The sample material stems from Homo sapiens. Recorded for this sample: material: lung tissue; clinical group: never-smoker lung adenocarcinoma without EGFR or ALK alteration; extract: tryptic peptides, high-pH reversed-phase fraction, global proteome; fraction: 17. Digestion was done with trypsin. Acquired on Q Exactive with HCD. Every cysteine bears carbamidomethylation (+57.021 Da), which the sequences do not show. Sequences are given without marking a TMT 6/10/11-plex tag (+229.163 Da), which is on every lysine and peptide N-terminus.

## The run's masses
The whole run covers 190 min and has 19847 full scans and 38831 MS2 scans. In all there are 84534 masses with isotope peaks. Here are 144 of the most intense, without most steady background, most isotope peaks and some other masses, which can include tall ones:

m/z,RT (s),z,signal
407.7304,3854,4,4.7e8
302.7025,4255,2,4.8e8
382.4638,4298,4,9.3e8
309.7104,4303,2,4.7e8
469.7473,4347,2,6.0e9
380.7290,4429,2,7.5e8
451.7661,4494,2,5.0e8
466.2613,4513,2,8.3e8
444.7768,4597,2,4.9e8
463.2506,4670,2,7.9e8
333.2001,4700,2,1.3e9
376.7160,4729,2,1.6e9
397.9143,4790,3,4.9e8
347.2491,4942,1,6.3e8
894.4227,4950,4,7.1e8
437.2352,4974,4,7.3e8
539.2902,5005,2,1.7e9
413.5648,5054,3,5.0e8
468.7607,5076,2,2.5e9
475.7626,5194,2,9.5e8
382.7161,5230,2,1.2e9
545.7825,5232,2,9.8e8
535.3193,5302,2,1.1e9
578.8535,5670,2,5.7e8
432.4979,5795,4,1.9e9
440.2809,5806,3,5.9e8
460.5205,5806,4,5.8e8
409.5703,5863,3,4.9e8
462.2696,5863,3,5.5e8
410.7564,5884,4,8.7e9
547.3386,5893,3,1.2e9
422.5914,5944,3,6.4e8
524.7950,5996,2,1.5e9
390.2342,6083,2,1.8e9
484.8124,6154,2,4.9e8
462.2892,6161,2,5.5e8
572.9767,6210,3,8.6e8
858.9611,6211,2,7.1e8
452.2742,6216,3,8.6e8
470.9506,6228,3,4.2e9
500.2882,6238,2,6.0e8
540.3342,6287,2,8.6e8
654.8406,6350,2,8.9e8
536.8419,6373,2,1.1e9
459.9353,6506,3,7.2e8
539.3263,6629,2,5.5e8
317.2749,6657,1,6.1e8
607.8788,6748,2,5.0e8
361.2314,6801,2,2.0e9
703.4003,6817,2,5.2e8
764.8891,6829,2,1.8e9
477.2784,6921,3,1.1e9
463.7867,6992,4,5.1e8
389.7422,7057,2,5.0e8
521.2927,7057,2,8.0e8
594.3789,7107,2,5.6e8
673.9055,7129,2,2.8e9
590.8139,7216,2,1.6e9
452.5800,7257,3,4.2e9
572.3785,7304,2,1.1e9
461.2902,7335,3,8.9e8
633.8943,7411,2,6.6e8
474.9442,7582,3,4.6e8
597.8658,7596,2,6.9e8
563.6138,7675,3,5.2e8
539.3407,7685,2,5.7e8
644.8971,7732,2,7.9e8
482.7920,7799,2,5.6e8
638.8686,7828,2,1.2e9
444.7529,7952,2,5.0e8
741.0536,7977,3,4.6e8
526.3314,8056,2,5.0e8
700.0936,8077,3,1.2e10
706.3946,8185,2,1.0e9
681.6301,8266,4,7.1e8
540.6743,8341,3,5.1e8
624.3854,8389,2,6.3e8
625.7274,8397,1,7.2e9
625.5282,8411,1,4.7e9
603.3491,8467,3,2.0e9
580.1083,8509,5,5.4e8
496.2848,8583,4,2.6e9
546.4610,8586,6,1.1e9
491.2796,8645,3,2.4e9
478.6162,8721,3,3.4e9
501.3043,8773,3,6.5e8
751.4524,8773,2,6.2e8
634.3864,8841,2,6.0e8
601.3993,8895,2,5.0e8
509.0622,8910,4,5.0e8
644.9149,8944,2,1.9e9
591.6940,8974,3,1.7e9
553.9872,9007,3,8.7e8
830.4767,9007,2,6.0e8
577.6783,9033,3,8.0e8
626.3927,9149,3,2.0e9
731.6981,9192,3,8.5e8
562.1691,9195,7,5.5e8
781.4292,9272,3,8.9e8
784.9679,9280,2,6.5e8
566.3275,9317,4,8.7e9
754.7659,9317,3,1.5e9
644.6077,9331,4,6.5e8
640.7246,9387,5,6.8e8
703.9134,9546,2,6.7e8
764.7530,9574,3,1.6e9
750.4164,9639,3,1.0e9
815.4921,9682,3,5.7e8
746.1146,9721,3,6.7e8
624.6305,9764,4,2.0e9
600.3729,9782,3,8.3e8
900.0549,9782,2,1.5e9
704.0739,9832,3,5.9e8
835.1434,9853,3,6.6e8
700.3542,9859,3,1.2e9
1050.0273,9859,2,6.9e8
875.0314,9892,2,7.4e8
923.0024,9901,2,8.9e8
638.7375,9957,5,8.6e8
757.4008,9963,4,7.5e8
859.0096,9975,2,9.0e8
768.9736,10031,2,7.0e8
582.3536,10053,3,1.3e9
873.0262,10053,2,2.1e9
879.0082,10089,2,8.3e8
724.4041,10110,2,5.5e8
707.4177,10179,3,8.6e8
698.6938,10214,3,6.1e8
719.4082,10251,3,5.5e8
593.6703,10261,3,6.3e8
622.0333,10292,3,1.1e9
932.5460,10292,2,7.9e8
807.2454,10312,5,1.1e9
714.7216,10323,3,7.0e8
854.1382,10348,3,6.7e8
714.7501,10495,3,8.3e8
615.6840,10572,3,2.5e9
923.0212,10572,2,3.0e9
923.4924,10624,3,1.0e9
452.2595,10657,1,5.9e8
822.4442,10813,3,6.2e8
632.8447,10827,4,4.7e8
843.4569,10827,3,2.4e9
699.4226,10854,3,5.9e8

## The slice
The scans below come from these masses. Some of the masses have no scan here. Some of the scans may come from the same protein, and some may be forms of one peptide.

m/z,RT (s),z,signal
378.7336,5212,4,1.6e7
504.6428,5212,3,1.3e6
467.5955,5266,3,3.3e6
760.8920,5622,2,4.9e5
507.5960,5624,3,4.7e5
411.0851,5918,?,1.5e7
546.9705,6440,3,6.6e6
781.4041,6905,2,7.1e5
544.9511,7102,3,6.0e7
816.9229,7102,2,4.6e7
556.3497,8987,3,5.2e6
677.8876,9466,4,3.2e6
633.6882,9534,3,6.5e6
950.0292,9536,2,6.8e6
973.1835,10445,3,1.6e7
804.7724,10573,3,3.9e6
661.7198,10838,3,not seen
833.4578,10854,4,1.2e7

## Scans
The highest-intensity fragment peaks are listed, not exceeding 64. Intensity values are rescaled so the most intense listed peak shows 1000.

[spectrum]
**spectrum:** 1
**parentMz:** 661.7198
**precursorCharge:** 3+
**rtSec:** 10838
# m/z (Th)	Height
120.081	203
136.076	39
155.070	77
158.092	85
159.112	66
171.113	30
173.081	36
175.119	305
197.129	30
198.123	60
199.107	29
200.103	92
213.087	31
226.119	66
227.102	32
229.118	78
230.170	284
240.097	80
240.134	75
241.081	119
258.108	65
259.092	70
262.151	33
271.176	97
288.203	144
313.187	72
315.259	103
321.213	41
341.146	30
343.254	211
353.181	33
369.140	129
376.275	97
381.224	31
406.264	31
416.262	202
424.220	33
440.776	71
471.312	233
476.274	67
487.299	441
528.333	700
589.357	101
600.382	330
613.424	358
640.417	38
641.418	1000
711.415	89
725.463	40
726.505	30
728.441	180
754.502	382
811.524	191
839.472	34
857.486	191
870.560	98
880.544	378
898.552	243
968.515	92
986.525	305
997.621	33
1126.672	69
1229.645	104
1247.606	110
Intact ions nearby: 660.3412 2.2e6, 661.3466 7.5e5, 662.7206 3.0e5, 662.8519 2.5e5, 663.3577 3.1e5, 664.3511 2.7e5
Proposed peptide: IQGLIGSVEEQLAQLR [0.99]
Source protein: Keratin, type I cytoskeletal 17 (KRT17, Q04695) (or a close relative), a common contaminant
Ion assignments: y1-NH3 158.092, int(GL) 171.113, y1 175.119, int(AQ) 200.103, int(VE) 229.118, tag ion 230.170, int(EQ-H2O) 240.097, int(EE-H2O) 241.081, int(EQ) 258.108, int(EE) 259.092, y2-NH3 271.176, y2 288.203, int(QLA) 313.187, a1 315.259, b1 343.254, y3 416.262, b2 471.312, y4 487.299, b3 528.333, y5 600.382, a4 613.424, b4 641.418, y6-NH3 711.415, a5 726.505, y6 728.441, b5 754.502, b6 811.524, y7-H2O 839.472, y7 857.486, a7 870.560, b7-H2O 880.544, b7 898.552, y8-H2O 968.515, y8 986.525, b8 997.621, b9 1126.672, y11 1229.645

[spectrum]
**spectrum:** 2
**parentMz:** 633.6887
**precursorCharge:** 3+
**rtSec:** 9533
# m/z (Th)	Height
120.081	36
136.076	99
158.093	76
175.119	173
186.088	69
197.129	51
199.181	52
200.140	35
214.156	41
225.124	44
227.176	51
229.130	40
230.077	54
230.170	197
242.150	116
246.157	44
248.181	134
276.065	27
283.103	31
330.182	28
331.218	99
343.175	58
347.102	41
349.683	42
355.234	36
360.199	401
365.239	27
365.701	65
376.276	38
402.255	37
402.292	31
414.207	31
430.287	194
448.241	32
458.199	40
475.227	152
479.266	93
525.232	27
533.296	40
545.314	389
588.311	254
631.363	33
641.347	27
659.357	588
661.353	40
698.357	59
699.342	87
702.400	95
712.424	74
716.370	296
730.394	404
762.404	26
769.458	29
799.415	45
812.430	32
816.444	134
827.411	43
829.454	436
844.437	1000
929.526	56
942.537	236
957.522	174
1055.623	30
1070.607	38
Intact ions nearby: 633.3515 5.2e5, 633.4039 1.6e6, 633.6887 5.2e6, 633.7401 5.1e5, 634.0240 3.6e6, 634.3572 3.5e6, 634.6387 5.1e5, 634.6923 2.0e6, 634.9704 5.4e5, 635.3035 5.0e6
Proposed peptide: TVDNANILLQIDNAR [0.99]
Source protein: Keratin, type I cytoskeletal 17 (KRT17, Q04695) (or a close relative), a common contaminant
Ion assignments: y1-NH3 158.093, y1 175.119, int(NA) 186.088, int(IL-CO) 199.181, int(LQ-CO) 214.156, int(IL) 227.176, y2-NH3 229.130, int(DN) 230.077, tag ion 230.170, int(LQ) 242.150, y2 246.157, b1 331.218, y3-NH3 343.175, y6-H2O 2+ 349.683, int(LLQ) 355.234, y3 360.199, a2 402.292, b2 430.287, y4-NH3 458.199, y4 475.227, b3 545.314, y5 588.311, a4 631.363, b4-H2O 641.347, b4 659.357, y6-H2O 698.357, y6-NH3 699.342, a5 702.400, y6 716.370, b5 730.394, y7-NH3 812.430, a6 816.444, b6-NH3 827.411, y7 829.454, b6 844.437, a7 929.526, y8 942.537, b7 957.522, y9 1055.623, b8 1070.607

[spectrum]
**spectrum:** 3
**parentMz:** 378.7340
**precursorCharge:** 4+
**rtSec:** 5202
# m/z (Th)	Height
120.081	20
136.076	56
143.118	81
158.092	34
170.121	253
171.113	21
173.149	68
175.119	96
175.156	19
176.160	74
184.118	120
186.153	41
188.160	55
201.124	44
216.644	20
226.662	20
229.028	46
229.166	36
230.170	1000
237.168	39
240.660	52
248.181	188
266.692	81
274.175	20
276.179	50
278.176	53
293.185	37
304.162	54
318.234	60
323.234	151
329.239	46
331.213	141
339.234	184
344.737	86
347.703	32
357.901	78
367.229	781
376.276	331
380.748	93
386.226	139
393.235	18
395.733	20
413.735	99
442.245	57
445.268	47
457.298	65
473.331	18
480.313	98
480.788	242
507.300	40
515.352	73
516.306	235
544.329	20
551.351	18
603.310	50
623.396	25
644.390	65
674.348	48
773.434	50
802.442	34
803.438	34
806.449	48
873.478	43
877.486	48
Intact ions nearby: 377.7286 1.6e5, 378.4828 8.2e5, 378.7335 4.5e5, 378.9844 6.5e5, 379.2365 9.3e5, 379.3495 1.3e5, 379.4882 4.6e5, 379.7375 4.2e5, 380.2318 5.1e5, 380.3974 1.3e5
Proposed peptide: HLAAVEERK isolated at M+1 [0.99]
Source protein: SWI/SNF complex subunit SMARCC1 (SMARCC1, Q92922) (or a close relative)
Ion assignments: int(AV-CO) 143.118, int(AV) 171.113, b1 2+ 184.118, tag ion 230.170, b2 2+ 240.660, y2 2+ 266.692, b3 2+ 276.179, y3 2+ 331.213, a1 339.234, b1 367.229, y1 376.276, y4 2+ 395.733, y5 2+ 445.268, b2 480.313, y6 2+ 480.788, y7-H2O 2+ 507.300, y2-NH3 515.352, y7 2+ 516.306, b3 551.351, y3-NH3 644.390, y4-NH3 773.434

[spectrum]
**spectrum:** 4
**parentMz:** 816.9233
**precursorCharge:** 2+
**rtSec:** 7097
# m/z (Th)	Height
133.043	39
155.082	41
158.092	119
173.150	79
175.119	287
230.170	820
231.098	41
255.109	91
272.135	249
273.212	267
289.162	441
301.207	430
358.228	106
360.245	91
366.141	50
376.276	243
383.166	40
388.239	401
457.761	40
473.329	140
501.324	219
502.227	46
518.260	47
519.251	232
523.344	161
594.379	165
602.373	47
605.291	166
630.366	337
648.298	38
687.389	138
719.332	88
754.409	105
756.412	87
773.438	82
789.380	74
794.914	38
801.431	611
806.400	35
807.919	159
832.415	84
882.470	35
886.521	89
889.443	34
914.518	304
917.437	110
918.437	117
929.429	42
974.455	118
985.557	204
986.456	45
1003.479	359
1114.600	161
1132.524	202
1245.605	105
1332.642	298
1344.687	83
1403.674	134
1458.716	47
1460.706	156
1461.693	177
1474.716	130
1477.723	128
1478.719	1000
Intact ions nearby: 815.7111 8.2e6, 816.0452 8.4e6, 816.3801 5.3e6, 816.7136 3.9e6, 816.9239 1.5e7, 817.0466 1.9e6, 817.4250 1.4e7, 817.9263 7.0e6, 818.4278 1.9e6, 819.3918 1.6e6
Proposed peptide: ASLEGNLAETENR [0.99]
Source protein: Keratin, type I cytoskeletal 17 (KRT17, Q04695) (or a close relative), a common contaminant
Ion assignments: y1-NH3 158.092, y1 175.119, tag ion 230.170, int(ET) 231.098, y2-NH3 272.135, a1 273.212, y2 289.162, b1 301.207, a2 360.245, b2 388.239, a3 473.329, b3 501.324, y4-NH3 502.227, y4 519.251, a4 602.373, b4 630.366, y5 648.298, b5 687.389, y6 719.332, a6 773.438, b6 801.431, parent-H2O 2+ 807.919, y7 832.415, a7 886.521, b7 914.518, y8-NH3 929.429, b8 985.557, y9-NH3 986.456, y9 1003.479, b9 1114.600, y10 1132.524, y11 1245.605, y12 1332.642, b11 1344.687, b12 1458.716

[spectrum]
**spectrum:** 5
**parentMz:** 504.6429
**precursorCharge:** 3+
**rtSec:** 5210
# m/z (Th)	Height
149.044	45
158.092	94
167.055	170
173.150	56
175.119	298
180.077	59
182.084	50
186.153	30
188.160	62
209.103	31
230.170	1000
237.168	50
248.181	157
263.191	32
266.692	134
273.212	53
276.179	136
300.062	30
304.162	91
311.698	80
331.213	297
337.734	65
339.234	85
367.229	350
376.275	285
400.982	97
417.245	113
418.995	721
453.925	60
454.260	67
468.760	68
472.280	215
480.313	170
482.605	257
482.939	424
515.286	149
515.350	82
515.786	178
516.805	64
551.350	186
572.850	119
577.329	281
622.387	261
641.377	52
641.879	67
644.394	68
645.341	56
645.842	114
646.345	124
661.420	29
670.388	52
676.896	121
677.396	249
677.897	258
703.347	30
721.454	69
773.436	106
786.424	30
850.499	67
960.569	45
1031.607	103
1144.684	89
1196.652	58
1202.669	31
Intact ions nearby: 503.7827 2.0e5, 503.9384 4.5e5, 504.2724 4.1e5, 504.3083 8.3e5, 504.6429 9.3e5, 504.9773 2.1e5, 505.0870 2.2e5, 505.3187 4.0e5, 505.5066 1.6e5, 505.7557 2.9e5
Proposed peptide: HLAAVEERK isolated at M+1 [0.99]
Source protein: SWI/SNF complex subunit SMARCC1 (SMARCC1, Q92922) (or a close relative)
Ion assignments: tag ion 230.170, y2 2+ 266.692, b3 2+ 276.179, b4 2+ 311.698, y3 2+ 331.213, a1 339.234, b1 367.229, y1 376.275, b2 480.313, y2-NH3 515.350, b3 551.350, y8 2+ 572.850, b4 622.387, y3-NH3 644.394, y3 661.420, b5 721.454, y4-NH3 773.436, b6 850.499, y6 960.569, y7 1031.607, y8 1144.684

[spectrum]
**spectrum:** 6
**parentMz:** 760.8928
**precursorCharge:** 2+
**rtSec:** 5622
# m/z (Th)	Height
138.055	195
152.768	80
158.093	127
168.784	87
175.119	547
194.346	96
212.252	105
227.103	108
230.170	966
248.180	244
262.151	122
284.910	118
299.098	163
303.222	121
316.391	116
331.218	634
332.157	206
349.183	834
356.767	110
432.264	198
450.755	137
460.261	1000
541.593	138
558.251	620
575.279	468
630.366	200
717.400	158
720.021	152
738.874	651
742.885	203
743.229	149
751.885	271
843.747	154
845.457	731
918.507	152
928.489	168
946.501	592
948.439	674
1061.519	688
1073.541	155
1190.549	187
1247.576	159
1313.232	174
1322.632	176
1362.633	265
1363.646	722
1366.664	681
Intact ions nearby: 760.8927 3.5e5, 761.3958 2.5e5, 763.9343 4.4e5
Proposed peptide: TELGSQTPESSR [0.99]
Source protein: KAT8 regulatory NSL complex subunit 2 (KANSL2, Q9H9L4)
Ion assignments: y1-NH3 158.093, y1 175.119, int(PE) 227.103, tag ion 230.170, y2 262.151, a1 303.222, b1 331.218, y3-NH3 332.157, y3 349.183, a2 432.264, b2 460.261, y5-NH3 558.251, y5 575.279, b4 630.366, b5 717.400, parent-H2O 2+ 751.885, b6 845.457, a7 918.507, b7-H2O 928.489, b7 946.501, y9 948.439, y10 1061.519

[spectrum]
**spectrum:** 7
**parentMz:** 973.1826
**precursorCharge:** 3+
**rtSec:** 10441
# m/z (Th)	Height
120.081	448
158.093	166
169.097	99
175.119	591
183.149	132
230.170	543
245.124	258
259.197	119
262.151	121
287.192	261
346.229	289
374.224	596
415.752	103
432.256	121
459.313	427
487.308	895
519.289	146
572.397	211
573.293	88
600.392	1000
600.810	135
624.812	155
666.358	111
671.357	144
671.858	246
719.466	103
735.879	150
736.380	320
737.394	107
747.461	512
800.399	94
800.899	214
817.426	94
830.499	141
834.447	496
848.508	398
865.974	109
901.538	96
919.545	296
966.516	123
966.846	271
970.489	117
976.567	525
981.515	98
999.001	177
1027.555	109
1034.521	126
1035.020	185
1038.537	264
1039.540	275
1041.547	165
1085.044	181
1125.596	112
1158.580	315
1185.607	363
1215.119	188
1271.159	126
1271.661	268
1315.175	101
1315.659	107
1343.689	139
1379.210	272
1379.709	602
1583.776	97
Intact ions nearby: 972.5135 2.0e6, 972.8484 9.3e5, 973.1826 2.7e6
Proposed peptide: GSLLFTAGPLEEERFGFPAFSGISR isolated at M+3 [0.99]
Source protein: Biliverdin reductase A (BLVRA, P53004)
Ion assignments: F immonium 120.081, y1-NH3 158.093, int(PA) 169.097, y1 175.119, tag ion 230.170, y2-NH3 245.124, a1 259.197, y2 262.151, b1 287.192, a2 346.229, b2 374.224, y4 432.256, a3 459.313, b3 487.308, y5 519.289, a4 572.397, b4 600.392, y6 666.358, y12 2+ 671.357, y12 2+ 13C 671.858, a5 719.466, y13 2+ 735.879, y13 2+ 13C 736.380, y7 737.394, b5 747.461, y14 2+ 800.399, y14 2+ 13C 800.899, y8-NH3 817.426, b6-H2O 830.499, y8 834.447, b6 848.508, b7-H2O 901.538, b7 919.545, b8 976.567, y9 981.515, y10 1038.537, y10 13C 1039.540, y11 1185.607, y23 2+ 1271.159, y23 2+ 13C 1271.661

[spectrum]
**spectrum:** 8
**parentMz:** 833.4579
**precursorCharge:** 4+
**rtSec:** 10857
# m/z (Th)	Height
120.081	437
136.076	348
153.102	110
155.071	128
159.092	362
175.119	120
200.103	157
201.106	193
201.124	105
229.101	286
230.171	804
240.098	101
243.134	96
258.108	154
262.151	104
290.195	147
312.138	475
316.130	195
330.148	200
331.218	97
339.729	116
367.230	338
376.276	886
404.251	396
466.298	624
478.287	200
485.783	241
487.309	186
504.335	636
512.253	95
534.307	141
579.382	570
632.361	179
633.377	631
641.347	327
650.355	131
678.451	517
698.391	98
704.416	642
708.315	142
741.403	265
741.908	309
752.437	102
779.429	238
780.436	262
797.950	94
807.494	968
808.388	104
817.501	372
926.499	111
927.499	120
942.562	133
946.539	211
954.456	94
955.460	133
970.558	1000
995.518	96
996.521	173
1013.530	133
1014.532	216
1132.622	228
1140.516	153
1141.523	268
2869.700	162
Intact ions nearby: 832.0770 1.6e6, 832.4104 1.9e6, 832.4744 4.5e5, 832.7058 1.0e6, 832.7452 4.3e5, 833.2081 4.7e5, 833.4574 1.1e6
Proposed peptide: HVLVEYPMTLSLAAAQELWELAEQK isolated at M+3 [0.98]
Source protein: Biliverdin reductase A (BLVRA, P53004)
Ion assignments: Y immonium 136.076, W immonium 159.092, int(AQ) 200.103, int(PM-CO) 201.106, int(LS) 201.124, int(PM) 229.101, tag ion 230.171, int(QE-H2O) 240.098, int(EL) 243.134, int(QE) 258.108, b3 2+ 290.195, int(PMT-H2O) 312.138, int(WE) 316.130, int(PMT) 330.148, b4 2+ 339.729, b1 367.230, y1 376.276, b5 2+ 404.251, b2 466.298, b6 2+ 485.783, y2-NH3 487.309, y2 504.335, b7 2+ 534.307, b3 579.382, y3 633.377, b9-H2O 2+ 641.347, b9 2+ 650.355, b4 678.451, y4 704.416, b11-H2O 2+ 741.403, b11-H2O 2+ 13C 741.908, b12-H2O 2+ 797.950, b5 807.494, y5 817.501, a6 942.562, y6 946.539, b6 970.558, y7 1132.622

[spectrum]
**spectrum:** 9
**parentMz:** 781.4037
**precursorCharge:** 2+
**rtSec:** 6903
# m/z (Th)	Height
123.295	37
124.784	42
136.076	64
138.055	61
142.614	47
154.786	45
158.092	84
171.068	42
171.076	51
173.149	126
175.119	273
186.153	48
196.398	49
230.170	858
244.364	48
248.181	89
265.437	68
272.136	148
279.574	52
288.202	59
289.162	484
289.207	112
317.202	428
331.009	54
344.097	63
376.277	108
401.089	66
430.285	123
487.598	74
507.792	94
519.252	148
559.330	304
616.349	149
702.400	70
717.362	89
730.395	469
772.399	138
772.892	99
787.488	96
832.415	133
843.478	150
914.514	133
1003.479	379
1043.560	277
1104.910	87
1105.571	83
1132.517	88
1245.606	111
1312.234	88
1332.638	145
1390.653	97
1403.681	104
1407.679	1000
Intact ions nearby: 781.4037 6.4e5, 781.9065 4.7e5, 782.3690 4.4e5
Against scan 4, the neutral mass is about 71.04 Da lighter. The peaks in common include that scan's y1, y2, y4, y7, y9, y10 and y11. Shifted by that mass: that scan's b2 to 317.202 (b1 here), b3 to 430.285 (b2 here), b4 to 559.330 (b3 here), b5 to 616.349 (b4 here), b6 to 730.395 (b5 here).
Proposed peptide: SLEGNLAETENR [0.99]
Source protein: Keratin, type I cytoskeletal 17 (KRT17, Q04695) (or a close relative), a common contaminant
Ion assignments: y1-NH3 158.092, y1 175.119, tag ion 230.170, y2-NH3 272.136, y2 289.162, a1 289.207, b1 317.202, b2 430.285, y4 519.252, b3 559.330, b4 616.349, a5 702.400, b5 730.395, parent-H2O 2+ 772.399, parent-NH3 2+ 772.892, y7 832.415, b6 843.478, b7 914.514, y9 1003.479, b8 1043.560, y10 1132.517, y11 1245.606

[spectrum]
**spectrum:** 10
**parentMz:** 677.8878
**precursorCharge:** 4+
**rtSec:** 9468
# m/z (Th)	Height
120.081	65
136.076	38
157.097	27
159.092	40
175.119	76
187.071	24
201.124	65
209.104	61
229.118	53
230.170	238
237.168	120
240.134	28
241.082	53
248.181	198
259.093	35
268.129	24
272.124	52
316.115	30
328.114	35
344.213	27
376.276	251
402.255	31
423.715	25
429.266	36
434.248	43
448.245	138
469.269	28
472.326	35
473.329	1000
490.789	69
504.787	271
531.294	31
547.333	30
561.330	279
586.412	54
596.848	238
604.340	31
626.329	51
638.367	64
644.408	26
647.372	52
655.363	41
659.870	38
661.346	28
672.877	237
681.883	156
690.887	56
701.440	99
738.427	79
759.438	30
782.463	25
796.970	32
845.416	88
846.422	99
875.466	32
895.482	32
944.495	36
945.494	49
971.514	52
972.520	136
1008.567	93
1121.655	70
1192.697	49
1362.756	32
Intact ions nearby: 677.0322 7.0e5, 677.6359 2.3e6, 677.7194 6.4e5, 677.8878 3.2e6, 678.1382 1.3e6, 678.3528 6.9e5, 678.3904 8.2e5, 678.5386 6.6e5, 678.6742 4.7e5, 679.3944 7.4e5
Proposed peptide: AHETNLLIATSIVEEGVDIPK isolated at M+1 [0.99]
Source protein: Endoribonuclease Dicer (DICER1, Q9UPY3)
Ion assignments: int(GV) 157.097, int(EG) 187.071, int(SI) 201.124, int(VE) 229.118, tag ion 230.170, y2 2+ 237.168, int(EE-H2O) 241.082, int(EE) 259.093, int(GVD) 272.124, int(EEG) 316.115, y1 376.276, y6 2+ 429.266, b6 2+ 448.245, y2 473.329, b7 2+ 504.787, b8 2+ 561.330, y3 586.412, b9 2+ 596.848, b10-H2O 2+ 638.367, b10 2+ 647.372, b11-H2O 2+ 681.883, b11 2+ 690.887, y4 701.440, b12-H2O 2+ 738.427, b13 2+ 796.970, b6 895.482, b7 1008.567, b8 1121.655, b9 1192.697, b11-H2O 1362.756

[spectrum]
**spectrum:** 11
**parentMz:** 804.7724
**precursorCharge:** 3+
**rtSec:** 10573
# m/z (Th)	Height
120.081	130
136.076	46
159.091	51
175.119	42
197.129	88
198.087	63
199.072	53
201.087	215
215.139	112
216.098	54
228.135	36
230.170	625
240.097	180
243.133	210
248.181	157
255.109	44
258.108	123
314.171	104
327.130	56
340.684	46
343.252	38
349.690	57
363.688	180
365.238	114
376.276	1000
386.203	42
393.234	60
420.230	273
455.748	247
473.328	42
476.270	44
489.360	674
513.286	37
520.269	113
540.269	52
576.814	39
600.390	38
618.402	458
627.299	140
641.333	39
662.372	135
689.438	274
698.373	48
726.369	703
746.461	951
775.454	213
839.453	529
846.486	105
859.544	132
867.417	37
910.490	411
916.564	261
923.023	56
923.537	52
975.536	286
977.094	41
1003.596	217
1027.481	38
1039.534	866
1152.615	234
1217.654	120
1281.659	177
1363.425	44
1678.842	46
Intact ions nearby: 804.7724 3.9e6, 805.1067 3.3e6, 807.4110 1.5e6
Proposed peptide: YM(ox)SVIAELEQSGLGAELK [0.99]
Source protein: ATP synthase mitochondrial F1 complex assembly factor 1 (ATPAF1, Q5TC12)
Ion assignments: Y immonium 136.076, int(QS-H2O) 198.087, int(AE) 201.087, int(EL-CO) 215.139, int(QS) 216.098, int(GLG) 228.135, tag ion 230.170, int(EQ-H2O) 240.097, int(EL) 243.133, int(EQ) 258.108, int(IAE) 314.171, a1 365.238, y1 376.276, int(QSGL) 386.203, b1 393.234, b2-CH4SO 476.270, y2 489.360, b2 540.269, y3-H2O 600.390, y3 618.402, b3 627.299, b4-CH4SO 662.372, y4 689.438, a4 698.373, b4 726.369, y5 746.461, b5-CH4SO 775.454, b5 839.453, b6-CH4SO 846.486, y6 859.544, b6 910.490, y7 916.564, b7-CH4SO 975.536, y8 1003.596, b7 1039.534, b8 1152.615, b9-CH4SO 1217.654, b9 1281.659

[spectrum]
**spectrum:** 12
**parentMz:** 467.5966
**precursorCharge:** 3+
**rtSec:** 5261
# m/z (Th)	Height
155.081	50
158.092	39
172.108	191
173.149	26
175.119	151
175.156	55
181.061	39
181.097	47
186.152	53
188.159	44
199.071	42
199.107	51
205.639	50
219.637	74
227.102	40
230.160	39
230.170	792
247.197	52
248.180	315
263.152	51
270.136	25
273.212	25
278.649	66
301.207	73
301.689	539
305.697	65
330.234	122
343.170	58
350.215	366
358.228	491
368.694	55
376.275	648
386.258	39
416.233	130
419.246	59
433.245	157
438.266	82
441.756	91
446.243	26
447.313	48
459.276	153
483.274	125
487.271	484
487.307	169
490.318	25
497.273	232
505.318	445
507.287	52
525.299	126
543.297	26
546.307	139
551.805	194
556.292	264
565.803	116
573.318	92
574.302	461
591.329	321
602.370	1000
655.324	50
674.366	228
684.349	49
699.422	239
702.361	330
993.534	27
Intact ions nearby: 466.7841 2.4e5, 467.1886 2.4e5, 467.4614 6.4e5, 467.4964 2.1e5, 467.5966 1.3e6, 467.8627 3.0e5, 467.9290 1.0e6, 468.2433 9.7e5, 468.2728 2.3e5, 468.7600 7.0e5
Proposed peptide: QESQPPEK [0.99]
Source protein: Centrosomal protein of 170 kDa (CEP170, Q5SW79)
Ion assignments: int(PE-CO) 199.107, int(PE) 227.102, tag ion 230.170, y3 2+ 301.689, a1 330.234, y4 2+ 350.215, b1 358.228, y1 376.275, a2 459.276, b2 487.271, y2-H2O 487.307, y2 505.318, a3 546.307, b3-H2O 556.292, b3 574.302, y3 602.370, a4 674.366, b4-H2O 684.349, y4 699.422, b4 702.361

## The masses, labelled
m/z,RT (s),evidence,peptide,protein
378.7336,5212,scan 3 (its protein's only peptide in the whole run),HLAAVEERK isolated at M+1,SMARCC1 (or a close relative) (rests on one peptide)
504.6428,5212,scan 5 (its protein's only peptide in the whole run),HLAAVEERK isolated at M+1,SMARCC1 (or a close relative) (rests on one peptide)
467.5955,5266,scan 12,QESQPPEK,CEP170
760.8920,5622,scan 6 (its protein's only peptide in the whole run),TELGSQTPESSR,KANSL2 (rests on one peptide)
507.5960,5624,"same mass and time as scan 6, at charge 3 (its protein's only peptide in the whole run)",TELGSQTPESSR,KANSL2 (rests on one peptide)
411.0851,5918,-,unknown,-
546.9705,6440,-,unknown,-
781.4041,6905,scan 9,SLEGNLAETENR,"KRT17 (or a close relative), a contaminant"
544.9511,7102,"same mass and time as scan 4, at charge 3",ASLEGNLAETENR,"KRT17 (or a close relative), a contaminant"
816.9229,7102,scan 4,ASLEGNLAETENR,"KRT17 (or a close relative), a contaminant"
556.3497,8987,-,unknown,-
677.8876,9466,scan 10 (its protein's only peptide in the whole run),AHETNLLIATSIVEEGVDIPK isolated at M+1,DICER1 (rests on one peptide)
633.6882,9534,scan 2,TVDNANILLQIDNAR,"KRT17 (or a close relative), a contaminant"
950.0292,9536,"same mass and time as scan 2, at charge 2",TVDNANILLQIDNAR,"KRT17 (or a close relative), a contaminant"
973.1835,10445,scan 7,GSLLFTAGPLEEERFGFPAFSGISR isolated at M+3,BLVRA
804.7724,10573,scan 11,YM(ox)SVIAELEQSGLGAELK,ATPAF1
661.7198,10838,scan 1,IQGLIGSVEEQLAQLR,"KRT17 (or a close relative), a contaminant"
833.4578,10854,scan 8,HVLVEYPMTLSLAAAQELWELAEQK isolated at M+3,BLVRA

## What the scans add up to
- Scans 1, 2, 4 and 9: 4 peptides of Keratin, type I cytoskeletal 17 (KRT17, Q04695), a common contaminant. These scans cover residues 149-163, 322-334 and 342-357 of its 432 residues. 1 of the peptides could also come from a close relative.
- Scans 7 and 8: 2 peptides of Biliverdin reductase A (BLVRA, P53004). These scans cover residues 93-117 and 148-172 of its 296 residues.